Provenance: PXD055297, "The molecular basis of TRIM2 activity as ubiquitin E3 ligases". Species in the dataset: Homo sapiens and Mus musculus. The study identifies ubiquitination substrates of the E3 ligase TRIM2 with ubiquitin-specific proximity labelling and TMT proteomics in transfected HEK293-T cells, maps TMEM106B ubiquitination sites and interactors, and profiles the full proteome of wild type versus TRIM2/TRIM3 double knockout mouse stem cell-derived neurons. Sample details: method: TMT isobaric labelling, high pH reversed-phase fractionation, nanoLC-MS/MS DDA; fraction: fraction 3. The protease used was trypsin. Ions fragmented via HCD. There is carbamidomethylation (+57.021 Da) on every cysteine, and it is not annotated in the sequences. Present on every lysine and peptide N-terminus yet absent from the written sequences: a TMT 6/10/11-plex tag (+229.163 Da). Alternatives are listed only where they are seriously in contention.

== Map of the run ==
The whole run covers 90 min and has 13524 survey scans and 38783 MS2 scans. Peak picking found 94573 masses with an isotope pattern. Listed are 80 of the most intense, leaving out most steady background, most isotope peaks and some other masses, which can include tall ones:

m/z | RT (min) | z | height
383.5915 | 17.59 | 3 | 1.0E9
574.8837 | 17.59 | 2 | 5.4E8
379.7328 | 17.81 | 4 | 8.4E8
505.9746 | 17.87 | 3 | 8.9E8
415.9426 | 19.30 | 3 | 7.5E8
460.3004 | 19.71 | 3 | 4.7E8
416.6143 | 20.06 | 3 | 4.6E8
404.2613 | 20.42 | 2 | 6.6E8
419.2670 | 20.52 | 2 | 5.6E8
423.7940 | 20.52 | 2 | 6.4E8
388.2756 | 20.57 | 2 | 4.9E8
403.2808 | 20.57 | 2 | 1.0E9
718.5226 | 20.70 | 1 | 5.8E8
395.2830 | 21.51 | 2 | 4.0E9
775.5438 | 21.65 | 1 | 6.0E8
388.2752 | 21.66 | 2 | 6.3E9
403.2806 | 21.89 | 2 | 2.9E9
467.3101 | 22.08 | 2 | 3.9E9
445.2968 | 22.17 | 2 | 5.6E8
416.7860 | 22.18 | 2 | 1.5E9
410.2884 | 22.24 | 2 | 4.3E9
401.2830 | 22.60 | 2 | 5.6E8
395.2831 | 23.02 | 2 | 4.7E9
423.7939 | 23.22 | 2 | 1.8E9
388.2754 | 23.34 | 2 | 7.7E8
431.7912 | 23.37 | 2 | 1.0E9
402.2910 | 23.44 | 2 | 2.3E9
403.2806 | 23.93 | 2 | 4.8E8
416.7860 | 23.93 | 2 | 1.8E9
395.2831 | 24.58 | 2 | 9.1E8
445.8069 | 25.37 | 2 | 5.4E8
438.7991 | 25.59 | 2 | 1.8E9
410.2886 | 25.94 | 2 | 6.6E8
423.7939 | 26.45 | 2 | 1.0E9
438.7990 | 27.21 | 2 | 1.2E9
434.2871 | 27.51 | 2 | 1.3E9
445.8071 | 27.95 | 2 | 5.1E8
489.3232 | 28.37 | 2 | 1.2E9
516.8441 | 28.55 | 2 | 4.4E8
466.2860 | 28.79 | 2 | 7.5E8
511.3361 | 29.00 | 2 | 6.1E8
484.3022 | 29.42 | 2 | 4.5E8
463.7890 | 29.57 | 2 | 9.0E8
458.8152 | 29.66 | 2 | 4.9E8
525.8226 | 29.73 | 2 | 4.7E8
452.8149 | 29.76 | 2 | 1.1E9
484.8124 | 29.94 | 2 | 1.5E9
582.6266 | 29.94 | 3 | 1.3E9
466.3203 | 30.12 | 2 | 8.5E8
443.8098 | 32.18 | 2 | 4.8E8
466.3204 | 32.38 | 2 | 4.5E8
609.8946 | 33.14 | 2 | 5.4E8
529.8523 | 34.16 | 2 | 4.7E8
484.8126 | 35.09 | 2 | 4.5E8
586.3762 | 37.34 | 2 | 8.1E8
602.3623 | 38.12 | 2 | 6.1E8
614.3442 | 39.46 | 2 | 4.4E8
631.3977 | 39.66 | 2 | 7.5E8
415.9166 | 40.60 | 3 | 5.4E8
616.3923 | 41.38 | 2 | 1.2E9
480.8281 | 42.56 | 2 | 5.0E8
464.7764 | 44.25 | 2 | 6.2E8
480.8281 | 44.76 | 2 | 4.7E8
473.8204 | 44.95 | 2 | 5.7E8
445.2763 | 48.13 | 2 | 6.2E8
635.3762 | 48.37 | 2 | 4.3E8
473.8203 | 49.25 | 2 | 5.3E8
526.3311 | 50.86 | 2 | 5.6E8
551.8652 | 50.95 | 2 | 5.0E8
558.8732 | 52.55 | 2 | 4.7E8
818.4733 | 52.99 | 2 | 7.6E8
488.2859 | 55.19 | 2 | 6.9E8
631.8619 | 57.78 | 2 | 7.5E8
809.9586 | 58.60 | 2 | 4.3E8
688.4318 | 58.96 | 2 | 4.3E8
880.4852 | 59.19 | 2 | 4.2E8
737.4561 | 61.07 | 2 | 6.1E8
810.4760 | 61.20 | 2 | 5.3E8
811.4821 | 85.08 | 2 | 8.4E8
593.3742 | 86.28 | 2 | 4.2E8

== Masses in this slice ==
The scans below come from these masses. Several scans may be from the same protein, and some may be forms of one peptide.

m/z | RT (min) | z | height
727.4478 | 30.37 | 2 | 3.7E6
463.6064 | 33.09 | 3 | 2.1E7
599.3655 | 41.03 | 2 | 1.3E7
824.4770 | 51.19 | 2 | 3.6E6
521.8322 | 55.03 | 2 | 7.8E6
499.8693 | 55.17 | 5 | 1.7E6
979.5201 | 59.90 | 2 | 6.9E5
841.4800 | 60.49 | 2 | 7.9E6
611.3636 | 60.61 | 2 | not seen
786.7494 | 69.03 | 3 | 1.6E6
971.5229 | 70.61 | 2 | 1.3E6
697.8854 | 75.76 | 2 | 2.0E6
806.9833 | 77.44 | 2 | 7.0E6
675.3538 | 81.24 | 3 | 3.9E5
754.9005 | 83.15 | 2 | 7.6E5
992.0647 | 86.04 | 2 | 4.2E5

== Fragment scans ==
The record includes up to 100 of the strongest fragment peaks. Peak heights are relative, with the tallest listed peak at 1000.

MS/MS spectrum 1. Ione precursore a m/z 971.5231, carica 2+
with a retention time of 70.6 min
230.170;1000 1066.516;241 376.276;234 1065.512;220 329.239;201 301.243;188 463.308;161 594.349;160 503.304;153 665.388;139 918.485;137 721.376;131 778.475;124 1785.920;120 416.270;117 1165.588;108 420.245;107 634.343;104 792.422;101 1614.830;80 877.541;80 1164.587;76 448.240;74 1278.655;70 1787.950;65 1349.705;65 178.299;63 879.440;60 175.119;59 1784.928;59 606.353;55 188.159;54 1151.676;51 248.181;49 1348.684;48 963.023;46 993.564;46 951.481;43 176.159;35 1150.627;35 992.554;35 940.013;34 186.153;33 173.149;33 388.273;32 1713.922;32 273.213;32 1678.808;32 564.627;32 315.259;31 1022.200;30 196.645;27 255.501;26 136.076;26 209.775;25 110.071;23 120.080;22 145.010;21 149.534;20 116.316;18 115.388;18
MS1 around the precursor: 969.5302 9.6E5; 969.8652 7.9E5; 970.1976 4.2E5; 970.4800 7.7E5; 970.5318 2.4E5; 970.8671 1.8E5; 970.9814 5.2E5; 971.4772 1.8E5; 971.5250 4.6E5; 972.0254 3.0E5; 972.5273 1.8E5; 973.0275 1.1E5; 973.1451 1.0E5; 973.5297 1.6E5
Shortlist: {"VSSMSASADVLAMSK": "99%"}
From: Cytochrome b-c1 complex subunit Rieske, mitochondrial (Uqcrfs1, Q9CR68)
Interpreted peaks:
intact tag 230.170
a1+ 301.243
b1+ 329.239
y1+ 376.276
a2+ 388.273
b2+ 416.270
y2+ 463.308
b3+ 503.304
y3+ 594.349
a4+ 606.353
b4+ 634.343
y4+ 665.388
b5+ 721.376
y5+ 778.475
b6+ 792.422
y6+ 877.541
b7+ 879.440
parent-NH3++ 963.023
y7+ 992.554
b9+ 1065.512
b9+ isotope 1066.516
y9+ 1150.627
b10+ 1164.587
b10+ isotope 1165.588
b12+ 1348.684

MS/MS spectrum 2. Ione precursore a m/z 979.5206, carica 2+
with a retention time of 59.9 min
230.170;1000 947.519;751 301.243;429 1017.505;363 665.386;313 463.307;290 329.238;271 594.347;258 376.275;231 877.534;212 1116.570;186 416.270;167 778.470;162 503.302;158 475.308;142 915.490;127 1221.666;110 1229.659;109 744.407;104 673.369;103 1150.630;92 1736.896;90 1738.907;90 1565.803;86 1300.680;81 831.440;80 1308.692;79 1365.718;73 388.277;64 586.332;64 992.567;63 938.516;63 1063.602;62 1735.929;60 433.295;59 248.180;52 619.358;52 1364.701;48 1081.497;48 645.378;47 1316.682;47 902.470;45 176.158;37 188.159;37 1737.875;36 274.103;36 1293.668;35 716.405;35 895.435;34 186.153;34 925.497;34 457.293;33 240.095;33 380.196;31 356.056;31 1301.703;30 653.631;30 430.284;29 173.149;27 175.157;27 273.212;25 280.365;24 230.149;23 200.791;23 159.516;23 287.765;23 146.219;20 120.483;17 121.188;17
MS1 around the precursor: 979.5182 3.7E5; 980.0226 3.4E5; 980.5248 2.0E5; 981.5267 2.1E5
Compared with scan 1, this peptide measures about 15.99 Da heavier. Shared peaks include scan 1's y1+, y2+, y3+, y4+, y5+, y6+, y7+ and y9+. Moved by the same mass: that scan's b7+ to 895.435, b9+ to 1081.497, b12+ to 1364.701.
Shortlist: {"VSSM[Oxidation]SASADVLAMSK": "99%"}
From: Cytochrome b-c1 complex subunit Rieske, mitochondrial (Uqcrfs1, Q9CR68)
Interpreted peaks:
intact tag 230.170
int SAD 274.103
a1+ 301.243
b1+ 329.238
y1+ 376.275
a2+ 388.277
b2+ 416.270
y2+ 463.307
a3+ 475.308
b3+ 503.302
y3+ 594.347
y4+ 665.386
b5-CH4SO+ 673.369
b6-CH4SO+ 744.407
y5+ 778.470
b7-CH4SO+ 831.440
y6+ 877.534
b7+ 895.435
parent-CH4SO++ 947.519
y7+ 992.567
b9-CH4SO+ 1017.505
y8+ 1063.602
b9+ 1081.497
b10-CH4SO+ 1116.570
y9+ 1150.630
y10+ 1221.666
b11-CH4SO+ 1229.659
b11+ 1293.668
y11+ 1308.692
b12+ 1364.701
y14-CH4SO+ 1565.803

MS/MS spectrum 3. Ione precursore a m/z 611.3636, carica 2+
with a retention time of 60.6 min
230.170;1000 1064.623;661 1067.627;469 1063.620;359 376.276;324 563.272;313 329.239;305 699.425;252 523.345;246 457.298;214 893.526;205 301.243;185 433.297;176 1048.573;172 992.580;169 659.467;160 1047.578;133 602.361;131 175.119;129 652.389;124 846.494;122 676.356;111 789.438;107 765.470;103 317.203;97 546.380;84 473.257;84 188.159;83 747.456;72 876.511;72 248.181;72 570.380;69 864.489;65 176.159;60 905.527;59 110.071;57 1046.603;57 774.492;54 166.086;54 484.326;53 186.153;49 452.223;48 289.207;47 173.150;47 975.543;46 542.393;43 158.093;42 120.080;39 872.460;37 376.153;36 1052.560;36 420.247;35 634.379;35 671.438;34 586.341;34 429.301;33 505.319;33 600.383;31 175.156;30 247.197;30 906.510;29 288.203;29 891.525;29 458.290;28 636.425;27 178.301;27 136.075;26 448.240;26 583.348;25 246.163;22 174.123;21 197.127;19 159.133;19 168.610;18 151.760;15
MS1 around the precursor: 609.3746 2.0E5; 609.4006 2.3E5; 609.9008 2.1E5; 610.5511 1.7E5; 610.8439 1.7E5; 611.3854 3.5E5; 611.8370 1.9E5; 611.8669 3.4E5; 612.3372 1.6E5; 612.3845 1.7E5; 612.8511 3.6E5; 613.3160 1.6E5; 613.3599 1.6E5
Shortlist: {"SMDLLGK": "90%"}
From: Calcium-transporting ATPase type 2C member 1 (Atp2c1, Q80XR2)
Interpreted peaks:
intact tag 230.170
a1+ 289.207
b1+ 317.203
y1+ 376.276
a2+ 420.247
y2+ 433.297
b2+ 448.240
y3+ 546.380
b3+ 563.272
parent-H2O++ 602.361
y4+ 659.467
b4+ 676.356
y5+ 774.492
b5+ 789.438
y6+ 905.527

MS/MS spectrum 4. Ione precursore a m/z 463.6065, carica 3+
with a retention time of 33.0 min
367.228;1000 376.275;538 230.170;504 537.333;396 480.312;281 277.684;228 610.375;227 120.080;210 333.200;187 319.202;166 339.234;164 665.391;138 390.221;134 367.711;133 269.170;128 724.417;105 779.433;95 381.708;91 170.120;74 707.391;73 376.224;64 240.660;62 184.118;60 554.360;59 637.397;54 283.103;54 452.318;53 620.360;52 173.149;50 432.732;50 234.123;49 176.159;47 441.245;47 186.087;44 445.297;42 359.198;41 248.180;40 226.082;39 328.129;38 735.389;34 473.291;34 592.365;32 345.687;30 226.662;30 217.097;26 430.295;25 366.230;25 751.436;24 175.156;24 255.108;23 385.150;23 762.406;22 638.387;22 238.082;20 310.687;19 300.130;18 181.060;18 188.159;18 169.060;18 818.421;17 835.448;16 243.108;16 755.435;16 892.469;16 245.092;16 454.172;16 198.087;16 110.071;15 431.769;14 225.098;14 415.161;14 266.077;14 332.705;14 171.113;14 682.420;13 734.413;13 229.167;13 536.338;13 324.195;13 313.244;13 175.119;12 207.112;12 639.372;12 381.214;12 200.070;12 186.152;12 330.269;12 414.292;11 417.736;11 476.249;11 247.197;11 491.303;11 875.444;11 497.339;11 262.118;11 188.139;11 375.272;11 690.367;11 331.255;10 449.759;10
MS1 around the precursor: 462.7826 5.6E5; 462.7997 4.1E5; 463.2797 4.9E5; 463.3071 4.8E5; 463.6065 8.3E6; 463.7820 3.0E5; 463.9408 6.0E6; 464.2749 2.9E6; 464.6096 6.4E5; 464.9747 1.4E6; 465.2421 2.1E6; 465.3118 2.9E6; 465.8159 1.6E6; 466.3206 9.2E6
Shortlist: {"HLPSHPDK": "80%"}
From: Long-chain fatty acid transport protein 4 (Slc27a4, Q91VE0), if the peptide is right
Interpreted peaks:
H immonium 110.071
b1++ 184.118
intact tag 230.170
b2++ 240.660
b4++ 332.705
a1+ 339.234
b1+ 367.228
y1+ 376.275
b6++ 449.759
a2+ 452.318
y2-H2O+ 473.291
b2+ 480.312
y2+ 491.303
y6-NH3+ 892.469

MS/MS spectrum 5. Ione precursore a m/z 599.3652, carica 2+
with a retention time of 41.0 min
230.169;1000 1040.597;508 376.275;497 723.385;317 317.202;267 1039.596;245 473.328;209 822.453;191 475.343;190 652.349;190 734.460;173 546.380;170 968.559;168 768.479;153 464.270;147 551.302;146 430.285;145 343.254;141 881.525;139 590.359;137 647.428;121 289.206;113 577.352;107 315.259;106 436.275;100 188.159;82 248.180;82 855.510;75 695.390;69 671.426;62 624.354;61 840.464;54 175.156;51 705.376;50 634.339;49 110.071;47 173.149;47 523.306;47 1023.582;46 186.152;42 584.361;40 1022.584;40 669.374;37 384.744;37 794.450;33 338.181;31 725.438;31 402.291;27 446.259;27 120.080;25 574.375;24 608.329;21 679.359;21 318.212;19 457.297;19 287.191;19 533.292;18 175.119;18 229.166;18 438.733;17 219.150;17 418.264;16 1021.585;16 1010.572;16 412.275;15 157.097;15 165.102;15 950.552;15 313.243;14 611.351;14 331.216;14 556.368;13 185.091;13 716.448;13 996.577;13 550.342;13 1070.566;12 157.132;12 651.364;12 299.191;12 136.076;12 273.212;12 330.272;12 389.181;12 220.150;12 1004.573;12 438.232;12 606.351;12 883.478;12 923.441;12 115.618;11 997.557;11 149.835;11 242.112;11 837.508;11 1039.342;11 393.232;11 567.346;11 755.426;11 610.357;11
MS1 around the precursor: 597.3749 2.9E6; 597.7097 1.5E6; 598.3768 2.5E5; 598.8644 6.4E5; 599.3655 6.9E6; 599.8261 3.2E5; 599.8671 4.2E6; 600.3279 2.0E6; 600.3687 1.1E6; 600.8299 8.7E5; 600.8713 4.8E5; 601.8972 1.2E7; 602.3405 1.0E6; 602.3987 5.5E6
Shortlist: {"SFSTAVK": "99%"}
From: Proteasome activator complex subunit 4 (Psme4, Q5SSW2)
Interpreted peaks:
F immonium 120.080
intact tag 230.169
a1+ 289.206
b1+ 317.202
y1+ 376.275
a2+ 436.275
b2-H2O+ 446.259
b2+ 464.270
y2+ 475.343
a3+ 523.306
b3-H2O+ 533.292
y3+ 546.380
b3+ 551.302
parent-H2O++ 590.359
a4+ 624.354
b4-H2O+ 634.339
y4+ 647.428
b4+ 652.349
a5+ 695.390
b5-H2O+ 705.376
y5-H2O+ 716.448
b5+ 723.385
y5+ 734.460
b6+ 822.453
y6+ 881.525

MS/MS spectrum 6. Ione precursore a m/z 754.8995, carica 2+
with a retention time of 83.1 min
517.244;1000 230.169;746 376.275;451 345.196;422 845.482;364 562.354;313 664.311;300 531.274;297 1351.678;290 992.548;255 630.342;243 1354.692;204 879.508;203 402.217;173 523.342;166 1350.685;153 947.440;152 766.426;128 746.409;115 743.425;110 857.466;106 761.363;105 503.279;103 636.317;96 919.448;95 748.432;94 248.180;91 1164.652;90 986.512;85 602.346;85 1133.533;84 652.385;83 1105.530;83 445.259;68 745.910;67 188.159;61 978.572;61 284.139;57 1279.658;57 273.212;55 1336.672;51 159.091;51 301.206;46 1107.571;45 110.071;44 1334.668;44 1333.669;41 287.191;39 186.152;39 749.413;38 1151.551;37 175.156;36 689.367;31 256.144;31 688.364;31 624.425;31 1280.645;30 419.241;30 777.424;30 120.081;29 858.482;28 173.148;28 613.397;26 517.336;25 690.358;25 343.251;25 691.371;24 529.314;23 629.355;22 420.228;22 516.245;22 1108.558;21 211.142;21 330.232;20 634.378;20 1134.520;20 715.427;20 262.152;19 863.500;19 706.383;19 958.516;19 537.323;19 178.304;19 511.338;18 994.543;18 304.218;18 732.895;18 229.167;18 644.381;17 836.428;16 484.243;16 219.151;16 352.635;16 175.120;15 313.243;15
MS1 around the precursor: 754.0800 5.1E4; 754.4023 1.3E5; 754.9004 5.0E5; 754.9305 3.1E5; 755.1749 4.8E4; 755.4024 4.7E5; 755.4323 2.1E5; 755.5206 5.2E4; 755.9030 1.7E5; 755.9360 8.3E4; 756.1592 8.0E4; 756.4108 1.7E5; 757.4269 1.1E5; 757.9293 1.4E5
Shortlist: {"GDDFPWWK": "99%"}
From: Mitochondrial inner membrane m-AAA protease component AFG3L1 (Afg3l1, Q920A7)
Interpreted peaks:
F immonium 120.081
W immonium 159.091
intact tag 230.169
b1+ 287.191
y1+ 376.275
b2+ 402.217
b3+ 517.244
y2+ 562.354
a4+ 636.317
b4+ 664.311
y3+ 748.432
b5+ 761.363
y4+ 845.482
a6+ 919.448
b6+ 947.440
y5+ 992.548
y6+ 1107.571
Further peaks fit a co-eluting peptide: DWVLNEFK, charge 2, m/z 754.93; its peaks: y2+ 523.342, b2+ 531.274, b3+ 630.342, y3+ 652.385, b4+ 743.425, y4+ 766.426, b5+ 857.466, y5+ 879.508, y6+ 978.572, b6+ 986.512, y7+ 1164.652

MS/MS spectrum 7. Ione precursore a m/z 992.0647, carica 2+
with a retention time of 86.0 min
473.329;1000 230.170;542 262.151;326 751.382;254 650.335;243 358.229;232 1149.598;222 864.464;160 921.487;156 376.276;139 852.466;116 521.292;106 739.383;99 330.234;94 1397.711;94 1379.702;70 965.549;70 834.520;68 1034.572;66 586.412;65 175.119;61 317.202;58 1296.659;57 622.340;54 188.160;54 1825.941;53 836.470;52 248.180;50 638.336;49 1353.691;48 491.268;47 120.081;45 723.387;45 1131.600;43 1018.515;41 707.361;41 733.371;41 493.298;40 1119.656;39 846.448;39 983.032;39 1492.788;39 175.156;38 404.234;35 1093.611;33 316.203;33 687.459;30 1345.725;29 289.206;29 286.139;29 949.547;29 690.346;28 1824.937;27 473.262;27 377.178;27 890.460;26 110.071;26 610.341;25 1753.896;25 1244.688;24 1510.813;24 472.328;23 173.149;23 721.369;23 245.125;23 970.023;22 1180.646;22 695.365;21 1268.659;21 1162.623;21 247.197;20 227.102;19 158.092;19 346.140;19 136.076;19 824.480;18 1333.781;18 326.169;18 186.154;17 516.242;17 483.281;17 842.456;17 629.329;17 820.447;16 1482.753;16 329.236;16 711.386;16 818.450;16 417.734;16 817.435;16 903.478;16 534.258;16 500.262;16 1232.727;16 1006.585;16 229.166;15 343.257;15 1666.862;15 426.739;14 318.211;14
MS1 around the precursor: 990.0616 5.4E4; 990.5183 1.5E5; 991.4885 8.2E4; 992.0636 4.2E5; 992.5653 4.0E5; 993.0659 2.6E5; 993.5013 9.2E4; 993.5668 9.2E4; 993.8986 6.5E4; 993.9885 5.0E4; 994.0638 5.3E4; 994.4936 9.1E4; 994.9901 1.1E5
Shortlist: {"QYETIGLDFTIPK": "99%"}
From: Proteasome activator complex subunit 4 (Psme4, Q5SSW2)
Interpreted peaks:
F immonium 120.081
Y immonium 136.076
intact tag 230.170
int GLD 286.139
a1+ 330.234
b1+ 358.229
y1+ 376.276
y2+ 473.329
a2+ 493.298
b2+ 521.292
y3+ 586.412
a3+ 622.340
b3+ 650.335
y4+ 687.459
a4+ 723.387
b4-H2O+ 733.371
b4+ 751.382
y5+ 834.520
a5+ 836.470
b5-H2O+ 846.448
b5+ 864.464
b6-H2O+ 903.478
b6+ 921.487
y6+ 949.547
b7+ 1034.572
y8+ 1119.656
b8-H2O+ 1131.600
b8+ 1149.598
b9+ 1296.659
y10+ 1333.781
b10-H2O+ 1379.702
b10+ 1397.711
b11-H2O+ 1492.788
b11+ 1510.813

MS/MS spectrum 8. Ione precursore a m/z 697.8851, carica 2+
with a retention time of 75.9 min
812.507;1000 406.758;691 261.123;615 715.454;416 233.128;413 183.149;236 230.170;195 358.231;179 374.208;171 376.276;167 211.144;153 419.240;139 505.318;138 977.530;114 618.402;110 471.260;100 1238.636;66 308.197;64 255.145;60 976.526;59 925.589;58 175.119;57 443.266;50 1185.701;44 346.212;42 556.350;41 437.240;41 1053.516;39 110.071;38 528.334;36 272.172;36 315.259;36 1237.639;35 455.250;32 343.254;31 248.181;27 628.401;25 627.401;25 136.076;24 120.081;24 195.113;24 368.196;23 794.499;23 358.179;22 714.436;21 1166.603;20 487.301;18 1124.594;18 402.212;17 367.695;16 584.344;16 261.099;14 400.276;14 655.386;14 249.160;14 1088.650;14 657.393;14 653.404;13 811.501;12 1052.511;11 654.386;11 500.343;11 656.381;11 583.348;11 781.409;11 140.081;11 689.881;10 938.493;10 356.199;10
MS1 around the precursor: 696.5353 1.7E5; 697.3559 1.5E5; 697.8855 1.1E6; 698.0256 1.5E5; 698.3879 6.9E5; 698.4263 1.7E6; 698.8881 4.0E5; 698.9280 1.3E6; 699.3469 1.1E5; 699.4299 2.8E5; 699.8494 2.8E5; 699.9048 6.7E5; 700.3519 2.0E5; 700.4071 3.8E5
Shortlist: {"LGQVSFDFPR": "90%"}
From: Mitochondrial inner membrane m-AAA protease component AFG3L1 (Afg3l1, Q920A7)
Interpreted peaks:
F immonium 120.081
y1+ 175.119
intact tag 230.170
y2-NH3+ 255.145
y2+ 272.172
a1+ 315.259
b1+ 343.254
b2+ 400.276
y3-NH3+ 402.212
y3+ 419.240
a3+ 500.343
b3+ 528.334
b4+ 627.401
b5+ 714.436
b7+ 976.526
y9+ 1052.511

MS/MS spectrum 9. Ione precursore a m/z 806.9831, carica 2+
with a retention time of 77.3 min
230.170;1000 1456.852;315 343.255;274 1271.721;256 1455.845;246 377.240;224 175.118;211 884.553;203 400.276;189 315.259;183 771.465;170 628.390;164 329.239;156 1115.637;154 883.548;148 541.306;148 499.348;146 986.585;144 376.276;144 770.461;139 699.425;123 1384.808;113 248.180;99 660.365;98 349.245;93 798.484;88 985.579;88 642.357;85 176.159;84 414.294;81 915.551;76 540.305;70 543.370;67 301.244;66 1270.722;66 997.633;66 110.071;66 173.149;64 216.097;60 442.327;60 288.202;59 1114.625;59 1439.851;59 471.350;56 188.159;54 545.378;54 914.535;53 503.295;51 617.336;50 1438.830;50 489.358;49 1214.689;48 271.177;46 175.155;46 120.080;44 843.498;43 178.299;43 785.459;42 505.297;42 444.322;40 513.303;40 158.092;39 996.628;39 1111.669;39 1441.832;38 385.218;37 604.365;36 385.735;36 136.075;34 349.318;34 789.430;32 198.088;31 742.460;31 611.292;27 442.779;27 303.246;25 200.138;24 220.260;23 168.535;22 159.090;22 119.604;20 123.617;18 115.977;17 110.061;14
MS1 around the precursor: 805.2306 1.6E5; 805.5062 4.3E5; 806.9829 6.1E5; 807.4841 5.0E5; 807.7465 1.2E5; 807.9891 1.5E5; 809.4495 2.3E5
Shortlist: {"LGVEAALINTNLR": "99%"}
From: Long-chain fatty acid transport protein 4 (Slc27a4, Q91VE0)
Interpreted peaks:
y1-NH3+ 158.092
y1+ 175.118
intact tag 230.170
y2-NH3+ 271.177
y2+ 288.202
a1+ 315.259
b1+ 343.255
y3-NH3+ 385.218
b2+ 400.276
a3+ 471.350
b3+ 499.348
y4+ 503.295
y5+ 617.336
b4+ 628.390
b5+ 699.425
b6+ 770.461
parent-NH3++ 798.484
y7+ 843.498
b7+ 883.548
y8+ 914.535
y9+ 985.579
b8+ 996.628
y10+ 1114.625
y12+ 1270.722
b12+ 1438.830

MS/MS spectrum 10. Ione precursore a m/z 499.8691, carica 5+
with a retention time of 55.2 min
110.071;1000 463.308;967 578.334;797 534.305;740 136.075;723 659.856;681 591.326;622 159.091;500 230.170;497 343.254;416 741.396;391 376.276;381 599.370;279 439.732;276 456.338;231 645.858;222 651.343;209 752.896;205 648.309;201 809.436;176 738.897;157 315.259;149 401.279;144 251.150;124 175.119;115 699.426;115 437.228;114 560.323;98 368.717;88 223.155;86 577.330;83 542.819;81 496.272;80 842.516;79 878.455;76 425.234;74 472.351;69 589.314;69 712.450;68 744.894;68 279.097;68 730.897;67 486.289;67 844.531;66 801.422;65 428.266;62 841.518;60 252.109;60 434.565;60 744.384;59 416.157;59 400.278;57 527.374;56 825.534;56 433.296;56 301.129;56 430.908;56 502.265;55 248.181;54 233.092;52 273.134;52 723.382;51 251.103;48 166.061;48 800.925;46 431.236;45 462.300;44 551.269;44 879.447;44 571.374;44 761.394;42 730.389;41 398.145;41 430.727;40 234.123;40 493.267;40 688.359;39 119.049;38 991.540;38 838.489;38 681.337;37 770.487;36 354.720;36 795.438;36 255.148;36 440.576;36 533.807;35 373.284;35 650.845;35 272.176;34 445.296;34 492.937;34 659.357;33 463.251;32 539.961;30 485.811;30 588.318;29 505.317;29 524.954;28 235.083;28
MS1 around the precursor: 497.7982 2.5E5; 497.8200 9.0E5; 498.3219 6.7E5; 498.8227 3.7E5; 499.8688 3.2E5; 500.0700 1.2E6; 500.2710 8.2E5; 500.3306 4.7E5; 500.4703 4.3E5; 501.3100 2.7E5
Shortlist: {"ILAGDRPDNHWLHYDSK": "65%", "IIAGDRPDNHWLHYDSK": "35%"}
From: Proteasome activator complex subunit 4 (Psme4, Q5SSW2)
Interpreted peaks, assuming the first:
H immonium 110.071
Y immonium 136.075
W immonium 159.091
y2-H2O++ 223.155
intact tag 230.170
int YD-CO 251.103
int LH 251.150
int NH 252.109
int HY-CO 273.134
int YD 279.097
int HY 301.129
a1+ 315.259
b1+ 343.254
y1+ 376.276
int HYD 416.157
b6++ 428.266
y5-H2O++ 430.727
int HWL 437.228
y5++ 439.732
y2-H2O+ 445.296
b2+ 456.338
y2+ 463.308
y6++ 496.272
b11+++ 502.265
b3+ 527.374
b8++ 534.305
b12+++ 539.961
int NHWL 551.269
y3-H2O+ 560.323
y3+ 578.334
y7++ 589.314
b9++ 591.326
b10-H2O++ 650.845
b10-NH3++ 651.343
b10++ 659.856
b5+ 699.426
y4-H2O+ 723.382
y4+ 741.396
b11-NH3++ 744.384
b11++ 752.896
b12-NH3++ 800.925
b12-NH3++ isotope 801.422
b12++ 809.436
y5+ 878.455
y6+ 991.540

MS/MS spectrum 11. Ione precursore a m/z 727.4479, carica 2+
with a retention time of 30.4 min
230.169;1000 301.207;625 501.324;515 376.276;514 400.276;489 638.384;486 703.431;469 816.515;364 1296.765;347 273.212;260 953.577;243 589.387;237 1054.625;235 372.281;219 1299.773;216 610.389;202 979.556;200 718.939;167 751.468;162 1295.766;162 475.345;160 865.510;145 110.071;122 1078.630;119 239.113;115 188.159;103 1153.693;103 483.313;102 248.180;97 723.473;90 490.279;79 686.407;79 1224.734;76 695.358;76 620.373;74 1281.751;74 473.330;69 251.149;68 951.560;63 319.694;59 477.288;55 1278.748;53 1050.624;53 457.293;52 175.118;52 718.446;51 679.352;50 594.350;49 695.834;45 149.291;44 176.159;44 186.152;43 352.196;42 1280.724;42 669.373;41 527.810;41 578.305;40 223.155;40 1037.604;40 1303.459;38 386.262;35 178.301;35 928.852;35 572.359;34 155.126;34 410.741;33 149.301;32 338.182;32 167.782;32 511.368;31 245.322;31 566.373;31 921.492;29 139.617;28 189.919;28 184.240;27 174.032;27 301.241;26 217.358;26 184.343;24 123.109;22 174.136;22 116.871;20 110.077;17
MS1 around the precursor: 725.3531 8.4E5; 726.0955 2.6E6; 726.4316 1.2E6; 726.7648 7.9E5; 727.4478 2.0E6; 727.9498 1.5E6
Shortlist: {"AVTHLNNVK": "99%"}
From: Heterogeneous nuclear ribonucleoprotein L-like (Hnrnpll, Q921F4)
Interpreted peaks:
H immonium 110.071
int HL-CO 223.155
intact tag 230.169
int TH 239.113
int HL 251.149
a1+ 273.212
b1+ 301.207
b4++ 319.694
int VTH 338.182
int THL 352.196
a2+ 372.281
y1+ 376.276
b2+ 400.276
a3+ 473.330
y2+ 475.345
y6++ 477.288
b3-H2O+ 483.313
b7++ 490.279
b3+ 501.324
y7++ 527.810
y3-NH3+ 572.359
y3+ 589.387
a4+ 610.389
b4-H2O+ 620.373
b4+ 638.384
y4-NH3+ 686.407
y4+ 703.431
parent-H2O++ 718.446
parent-NH3++ 718.939
a5+ 723.473
b5+ 751.468
y5+ 816.515
b6+ 865.510
a7+ 951.560
y6+ 953.577
b7+ 979.556
y7-NH3+ 1037.604
a8+ 1050.624
y7+ 1054.625
b8+ 1078.630
y8+ 1153.693

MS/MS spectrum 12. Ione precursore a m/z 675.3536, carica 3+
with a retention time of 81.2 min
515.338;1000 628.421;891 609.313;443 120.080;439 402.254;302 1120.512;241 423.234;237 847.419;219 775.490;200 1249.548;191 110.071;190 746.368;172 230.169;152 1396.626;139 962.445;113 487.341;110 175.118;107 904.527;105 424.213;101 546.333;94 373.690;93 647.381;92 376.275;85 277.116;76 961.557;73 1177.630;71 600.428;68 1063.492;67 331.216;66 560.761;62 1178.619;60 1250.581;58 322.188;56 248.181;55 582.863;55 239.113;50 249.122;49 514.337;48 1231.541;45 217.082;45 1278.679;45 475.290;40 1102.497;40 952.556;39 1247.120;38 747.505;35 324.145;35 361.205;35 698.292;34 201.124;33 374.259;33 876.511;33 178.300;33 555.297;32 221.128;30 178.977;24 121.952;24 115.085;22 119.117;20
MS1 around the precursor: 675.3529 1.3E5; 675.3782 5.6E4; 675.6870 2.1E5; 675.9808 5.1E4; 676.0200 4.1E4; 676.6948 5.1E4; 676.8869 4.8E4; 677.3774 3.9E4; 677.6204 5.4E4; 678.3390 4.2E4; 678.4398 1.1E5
Shortlist: {"TALIFEGTDTHWTFR": "99%"}
From: Long-chain fatty acid transport protein 4 (Slc27a4, Q91VE0)
Interpreted peaks:
H immonium 110.071
F immonium 120.080
y1+ 175.118
int TD 217.082
int TF-CO 221.128
intact tag 230.169
int TH 239.113
int TF 249.122
int FE 277.116
y2+ 322.188
int HW 324.145
b1+ 331.216
y5++ 373.690
a2+ 374.259
b2+ 402.254
y3+ 423.234
y6++ 424.213
a3+ 487.341
b3+ 515.338
y9++ 560.761
a4+ 600.428
y4+ 609.313
b4+ 628.421
y5+ 746.368
b5+ 775.490
y6+ 847.419
b6+ 904.527
b7+ 961.557
y7+ 962.445
y8+ 1063.492
y9-H2O+ 1102.497
y9+ 1120.512
b9+ 1177.630
y10-H2O+ 1231.541
y10+ 1249.548
b10+ 1278.679
y11+ 1396.626

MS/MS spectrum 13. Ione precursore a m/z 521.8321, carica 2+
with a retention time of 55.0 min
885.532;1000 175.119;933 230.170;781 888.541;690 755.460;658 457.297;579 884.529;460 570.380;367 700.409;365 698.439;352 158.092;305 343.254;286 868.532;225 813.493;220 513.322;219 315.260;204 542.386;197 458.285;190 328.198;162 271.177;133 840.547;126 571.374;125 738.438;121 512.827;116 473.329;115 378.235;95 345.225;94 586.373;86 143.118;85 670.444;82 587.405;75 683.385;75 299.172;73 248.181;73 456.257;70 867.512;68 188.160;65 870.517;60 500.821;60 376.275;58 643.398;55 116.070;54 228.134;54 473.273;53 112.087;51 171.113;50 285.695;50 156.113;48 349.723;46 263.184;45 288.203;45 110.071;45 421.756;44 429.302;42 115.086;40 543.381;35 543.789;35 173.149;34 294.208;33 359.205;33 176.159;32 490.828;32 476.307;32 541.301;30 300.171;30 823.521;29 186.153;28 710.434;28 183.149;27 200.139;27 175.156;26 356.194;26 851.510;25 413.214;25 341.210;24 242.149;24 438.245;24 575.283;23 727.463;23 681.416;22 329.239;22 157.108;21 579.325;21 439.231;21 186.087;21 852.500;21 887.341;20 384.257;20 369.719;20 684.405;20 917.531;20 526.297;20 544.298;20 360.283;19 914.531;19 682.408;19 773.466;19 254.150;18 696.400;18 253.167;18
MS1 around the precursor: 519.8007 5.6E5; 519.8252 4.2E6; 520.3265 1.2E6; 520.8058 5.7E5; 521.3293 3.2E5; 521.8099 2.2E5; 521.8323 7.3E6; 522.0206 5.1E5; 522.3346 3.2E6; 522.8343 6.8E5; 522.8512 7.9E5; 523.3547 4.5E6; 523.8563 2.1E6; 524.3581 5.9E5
Shortlist: {"LNLQGLR": "95%"}
From: Protein FAM234B (Fam234b, Q8BYI8)
Interpreted peaks:
R-NH3 immonium 112.087
int GL-CO 143.118
y1-H2O+ 157.108
y1-NH3+ 158.092
int GL 171.113
y1+ 175.119
int QG 186.087
int NL-CO 200.139
int NL 228.134
intact tag 230.170
int LQ 242.149
y2-NH3+ 271.177
y2+ 288.203
int LQG 299.172
a1+ 315.260
y3-NH3+ 328.198
b1+ 343.254
y3+ 345.225
int NLQ 356.194
int NLQG 413.214
a2+ 429.302
y4-NH3+ 456.257
b2+ 457.297
parent-H2O++ 512.827
parent-NH3++ 513.322
a3+ 542.386
b3+ 570.380
a4+ 670.444
b4-NH3+ 681.416
y6-NH3+ 683.385
b4+ 698.439
y6+ 700.409
a5+ 727.463
b5-NH3+ 738.438
b5+ 755.460
b6-NH3+ 851.510

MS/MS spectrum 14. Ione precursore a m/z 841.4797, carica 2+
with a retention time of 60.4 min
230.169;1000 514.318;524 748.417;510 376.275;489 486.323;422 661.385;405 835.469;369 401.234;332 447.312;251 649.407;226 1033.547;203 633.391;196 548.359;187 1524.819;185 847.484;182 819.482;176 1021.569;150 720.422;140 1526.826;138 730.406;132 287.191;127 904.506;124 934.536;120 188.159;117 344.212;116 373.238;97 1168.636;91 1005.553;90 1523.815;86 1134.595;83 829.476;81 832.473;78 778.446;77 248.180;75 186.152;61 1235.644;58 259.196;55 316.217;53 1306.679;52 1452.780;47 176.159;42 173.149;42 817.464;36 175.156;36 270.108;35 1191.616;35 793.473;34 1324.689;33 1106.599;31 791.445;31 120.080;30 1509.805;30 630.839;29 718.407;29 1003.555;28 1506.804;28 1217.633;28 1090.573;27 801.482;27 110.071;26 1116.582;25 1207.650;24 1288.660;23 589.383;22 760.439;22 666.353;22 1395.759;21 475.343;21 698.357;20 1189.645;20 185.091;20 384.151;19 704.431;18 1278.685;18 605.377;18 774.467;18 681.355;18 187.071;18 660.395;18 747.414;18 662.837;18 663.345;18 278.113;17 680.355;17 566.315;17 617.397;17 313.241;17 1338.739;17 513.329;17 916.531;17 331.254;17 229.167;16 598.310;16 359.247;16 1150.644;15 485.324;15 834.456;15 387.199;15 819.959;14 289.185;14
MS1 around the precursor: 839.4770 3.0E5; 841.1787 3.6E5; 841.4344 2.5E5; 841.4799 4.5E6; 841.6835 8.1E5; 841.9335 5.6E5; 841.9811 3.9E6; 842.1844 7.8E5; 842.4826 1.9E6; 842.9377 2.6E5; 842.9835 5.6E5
Shortlist: {"GGGLFSVGETTAK": "99%"}
From: Mitochondrial inner membrane m-AAA protease component AFG3L1 (Afg3l1, Q920A7)
Interpreted peaks:
F immonium 120.080
int GE 187.071
intact tag 230.169
a1+ 259.196
b1+ 287.191
a2+ 316.217
b2+ 344.212
y1-NH3+ 359.247
a3+ 373.238
y1+ 376.275
b3+ 401.234
y2+ 447.312
a4+ 486.323
b4+ 514.318
y3+ 548.359
a5+ 633.391
y4+ 649.407
b5+ 661.385
a6+ 720.422
b6-H2O+ 730.406
b6+ 748.417
y5-H2O+ 760.439
y5+ 778.446
y6-H2O+ 817.464
b7-H2O+ 829.476
parent-H2O++ 832.473
y6+ 835.469
b7+ 847.484
b8+ 904.506
y7-H2O+ 916.531
y7+ 934.536
y8-H2O+ 1003.555
a9+ 1005.553
y8+ 1021.569
b9+ 1033.547
a10+ 1106.599
b10-H2O+ 1116.582
b10+ 1134.595
y9+ 1168.636
a11+ 1207.650
b11-H2O+ 1217.633
b11+ 1235.644
a12+ 1278.685
b12-H2O+ 1288.660
b12+ 1306.679
y11+ 1338.739
y12+ 1395.759

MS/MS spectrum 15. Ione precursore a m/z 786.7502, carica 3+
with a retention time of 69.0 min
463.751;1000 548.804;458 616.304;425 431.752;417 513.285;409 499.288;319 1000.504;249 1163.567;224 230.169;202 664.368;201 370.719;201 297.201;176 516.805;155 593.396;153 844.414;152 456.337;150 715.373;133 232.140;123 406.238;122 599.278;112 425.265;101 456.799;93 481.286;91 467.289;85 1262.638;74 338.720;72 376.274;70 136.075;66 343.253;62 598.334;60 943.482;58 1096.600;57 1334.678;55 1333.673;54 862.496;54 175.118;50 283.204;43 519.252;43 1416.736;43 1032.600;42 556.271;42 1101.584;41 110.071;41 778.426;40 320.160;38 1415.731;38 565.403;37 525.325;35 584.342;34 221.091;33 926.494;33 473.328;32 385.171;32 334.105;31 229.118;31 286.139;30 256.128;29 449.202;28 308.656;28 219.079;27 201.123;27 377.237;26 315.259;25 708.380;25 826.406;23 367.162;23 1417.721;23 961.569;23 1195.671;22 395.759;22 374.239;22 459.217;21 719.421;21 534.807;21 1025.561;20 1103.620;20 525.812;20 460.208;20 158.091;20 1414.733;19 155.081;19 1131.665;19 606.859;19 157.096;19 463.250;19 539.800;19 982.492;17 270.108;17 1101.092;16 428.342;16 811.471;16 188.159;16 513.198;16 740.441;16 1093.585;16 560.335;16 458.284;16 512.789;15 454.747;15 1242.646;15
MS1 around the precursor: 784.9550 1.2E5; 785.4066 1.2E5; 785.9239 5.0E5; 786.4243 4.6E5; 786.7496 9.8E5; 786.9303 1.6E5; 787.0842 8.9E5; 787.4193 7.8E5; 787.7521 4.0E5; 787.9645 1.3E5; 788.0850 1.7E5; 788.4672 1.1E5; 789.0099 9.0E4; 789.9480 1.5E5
Shortlist: {"LLHM[Oxidation]ADVAVYGVEVPGTEGR": "99%"}
From: Long-chain fatty acid transport protein 4 (Slc27a4, Q91VE0)
Interpreted peaks:
H immonium 110.071
Y immonium 136.075
int PG 155.081
int GV 157.096
y1-NH3+ 158.091
y1+ 175.118
int VE-CO 201.123
int M[Oxidation]A 219.079
int YG 221.091
int VE 229.118
intact tag 230.169
y2+ 232.140
int PGT 256.128
int ADV 286.139
b3++ 297.201
y6++ 308.656
a1+ 315.259
int VYG 320.160
int M[Oxidation]AD 334.105
b1+ 343.253
b4++ 370.719
int PGTE 385.171
b5++ 406.238
a2+ 428.342
int YGVE 449.202
b6-H2O++ 454.747
b2+ 456.337
b6++ 463.751
b7++ 513.285
y5+ 519.252
b8-H2O++ 539.800
b8++ 548.804
a3+ 565.403
b3+ 593.396
b9++ 598.334
y6-NH3+ 599.278
y6+ 616.304
b11++ 708.380
y7+ 715.373
b5+ 811.471
y8-H2O+ 826.406
y8+ 844.414
b6-CH4SO+ 862.496
b6+ 926.494
y9+ 943.482
b7-CH4SO+ 961.569
y10-H2O+ 982.492
y10+ 1000.504
b7+ 1025.561
b8-CH4SO+ 1032.600
b8+ 1096.600
b9-CH4SO+ 1131.665
y11+ 1163.567
b9+ 1195.671
y12+ 1262.638
y13+ 1333.673
y13+ isotope 1334.678
y14-H2O+ 1414.733

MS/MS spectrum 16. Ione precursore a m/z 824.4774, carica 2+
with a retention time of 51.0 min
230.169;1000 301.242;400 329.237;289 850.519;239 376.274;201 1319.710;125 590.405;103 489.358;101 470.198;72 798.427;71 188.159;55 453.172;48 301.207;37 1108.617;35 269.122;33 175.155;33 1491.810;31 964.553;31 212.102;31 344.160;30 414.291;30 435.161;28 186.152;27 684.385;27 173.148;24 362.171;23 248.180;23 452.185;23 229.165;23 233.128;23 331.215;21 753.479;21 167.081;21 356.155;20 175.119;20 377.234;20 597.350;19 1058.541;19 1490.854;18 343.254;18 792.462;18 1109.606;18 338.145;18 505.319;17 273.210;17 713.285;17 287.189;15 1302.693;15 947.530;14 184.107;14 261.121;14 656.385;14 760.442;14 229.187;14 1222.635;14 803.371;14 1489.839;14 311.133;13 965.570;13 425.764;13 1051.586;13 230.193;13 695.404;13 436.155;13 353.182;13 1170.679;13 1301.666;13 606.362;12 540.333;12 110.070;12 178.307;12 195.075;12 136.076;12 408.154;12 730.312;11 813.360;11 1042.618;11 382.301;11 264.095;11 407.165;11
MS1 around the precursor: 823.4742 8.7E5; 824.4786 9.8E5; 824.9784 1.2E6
Shortlist: {"VPNGSNPYTLK": "99%"}
From: Heterogeneous nuclear ribonucleoprotein L-like (Hnrnpll, Q921F4)
Interpreted peaks:
Y immonium 136.076
int PN-CO 184.107
int PN 212.102
intact tag 230.169
int PY-CO 233.128
int PY 261.121
int PNG 269.122
a1+ 301.242
b1+ 329.237
int PYT-H2O 344.160
int PNGS 356.155
int PYT 362.171
y1+ 376.274
y5++ 425.764
int PNGSN 470.198
y2+ 489.358
b3+ 540.333
y3+ 590.405
b4+ 597.350
a5+ 656.385
b5+ 684.385
b6+ 798.427
y5+ 850.519
y6-NH3+ 947.530
y7+ 1051.586
b8+ 1058.541
y8+ 1108.617
y10-NH3+ 1302.693
y10+ 1319.710

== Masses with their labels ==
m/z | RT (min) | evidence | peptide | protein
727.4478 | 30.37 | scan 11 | AVTHLNNVK | Hnrnpll
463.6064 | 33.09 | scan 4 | HLPSHPDK (uncertain) | Slc27a4, if the peptide is right
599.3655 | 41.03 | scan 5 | SFSTAVK | Psme4
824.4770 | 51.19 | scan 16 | VPNGSNPYTLK | Hnrnpll
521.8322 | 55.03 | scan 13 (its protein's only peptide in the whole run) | LNLQGLR | Fam234b (rests on one peptide)
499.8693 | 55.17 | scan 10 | ILAGDRPDNHWLHYDSK (I or L uncertain) | Psme4
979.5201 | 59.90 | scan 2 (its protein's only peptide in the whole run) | VSSM[Oxidation]SASADVLAMSK | Uqcrfs1 (rests on one peptide)
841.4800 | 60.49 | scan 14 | GGGLFSVGETTAK | Afg3l1
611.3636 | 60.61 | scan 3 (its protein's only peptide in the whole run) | SMDLLGK | Atp2c1 (rests on one peptide)
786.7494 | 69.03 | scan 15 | LLHM[Oxidation]ADVAVYGVEVPGTEGR | Slc27a4
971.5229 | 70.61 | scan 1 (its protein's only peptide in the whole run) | VSSMSASADVLAMSK | Uqcrfs1 (rests on one peptide)
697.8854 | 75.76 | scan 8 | LGQVSFDFPR | Afg3l1
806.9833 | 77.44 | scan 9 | LGVEAALINTNLR | Slc27a4
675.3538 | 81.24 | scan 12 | TALIFEGTDTHWTFR | Slc27a4
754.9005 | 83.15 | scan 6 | GDDFPWWK | Afg3l1
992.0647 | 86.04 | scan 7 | QYETIGLDFTIPK | Psme4

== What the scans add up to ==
- Scans 5, 7 and 10: 3 peptides of Proteasome activator complex subunit 4 (Psme4, Q5SSW2). These scans cover residues 1086-1098, 1238-1254 and 1588-1594 of its 1843 residues.
- Scans 6, 8 and 14: 3 peptides of Mitochondrial inner membrane m-AAA protease component AFG3L1 (Afg3l1, Q920A7). These scans cover residues 118-125, 277-289 and 662-671 of its 789 residues.
- Scans 9, 12 and 15: 3 peptides of Long-chain fatty acid transport protein 4 (Slc27a4, Q91VE0). These scans cover residues 91-105, 149-161 and 528-547 of its 643 residues. Scan 4 may belong here too.
- Scans 11 and 16: 2 peptides of Heterogeneous nuclear ribonucleoprotein L-like (Hnrnpll, Q921F4). These scans cover residues 437-445 and 572-582 of its 591 residues.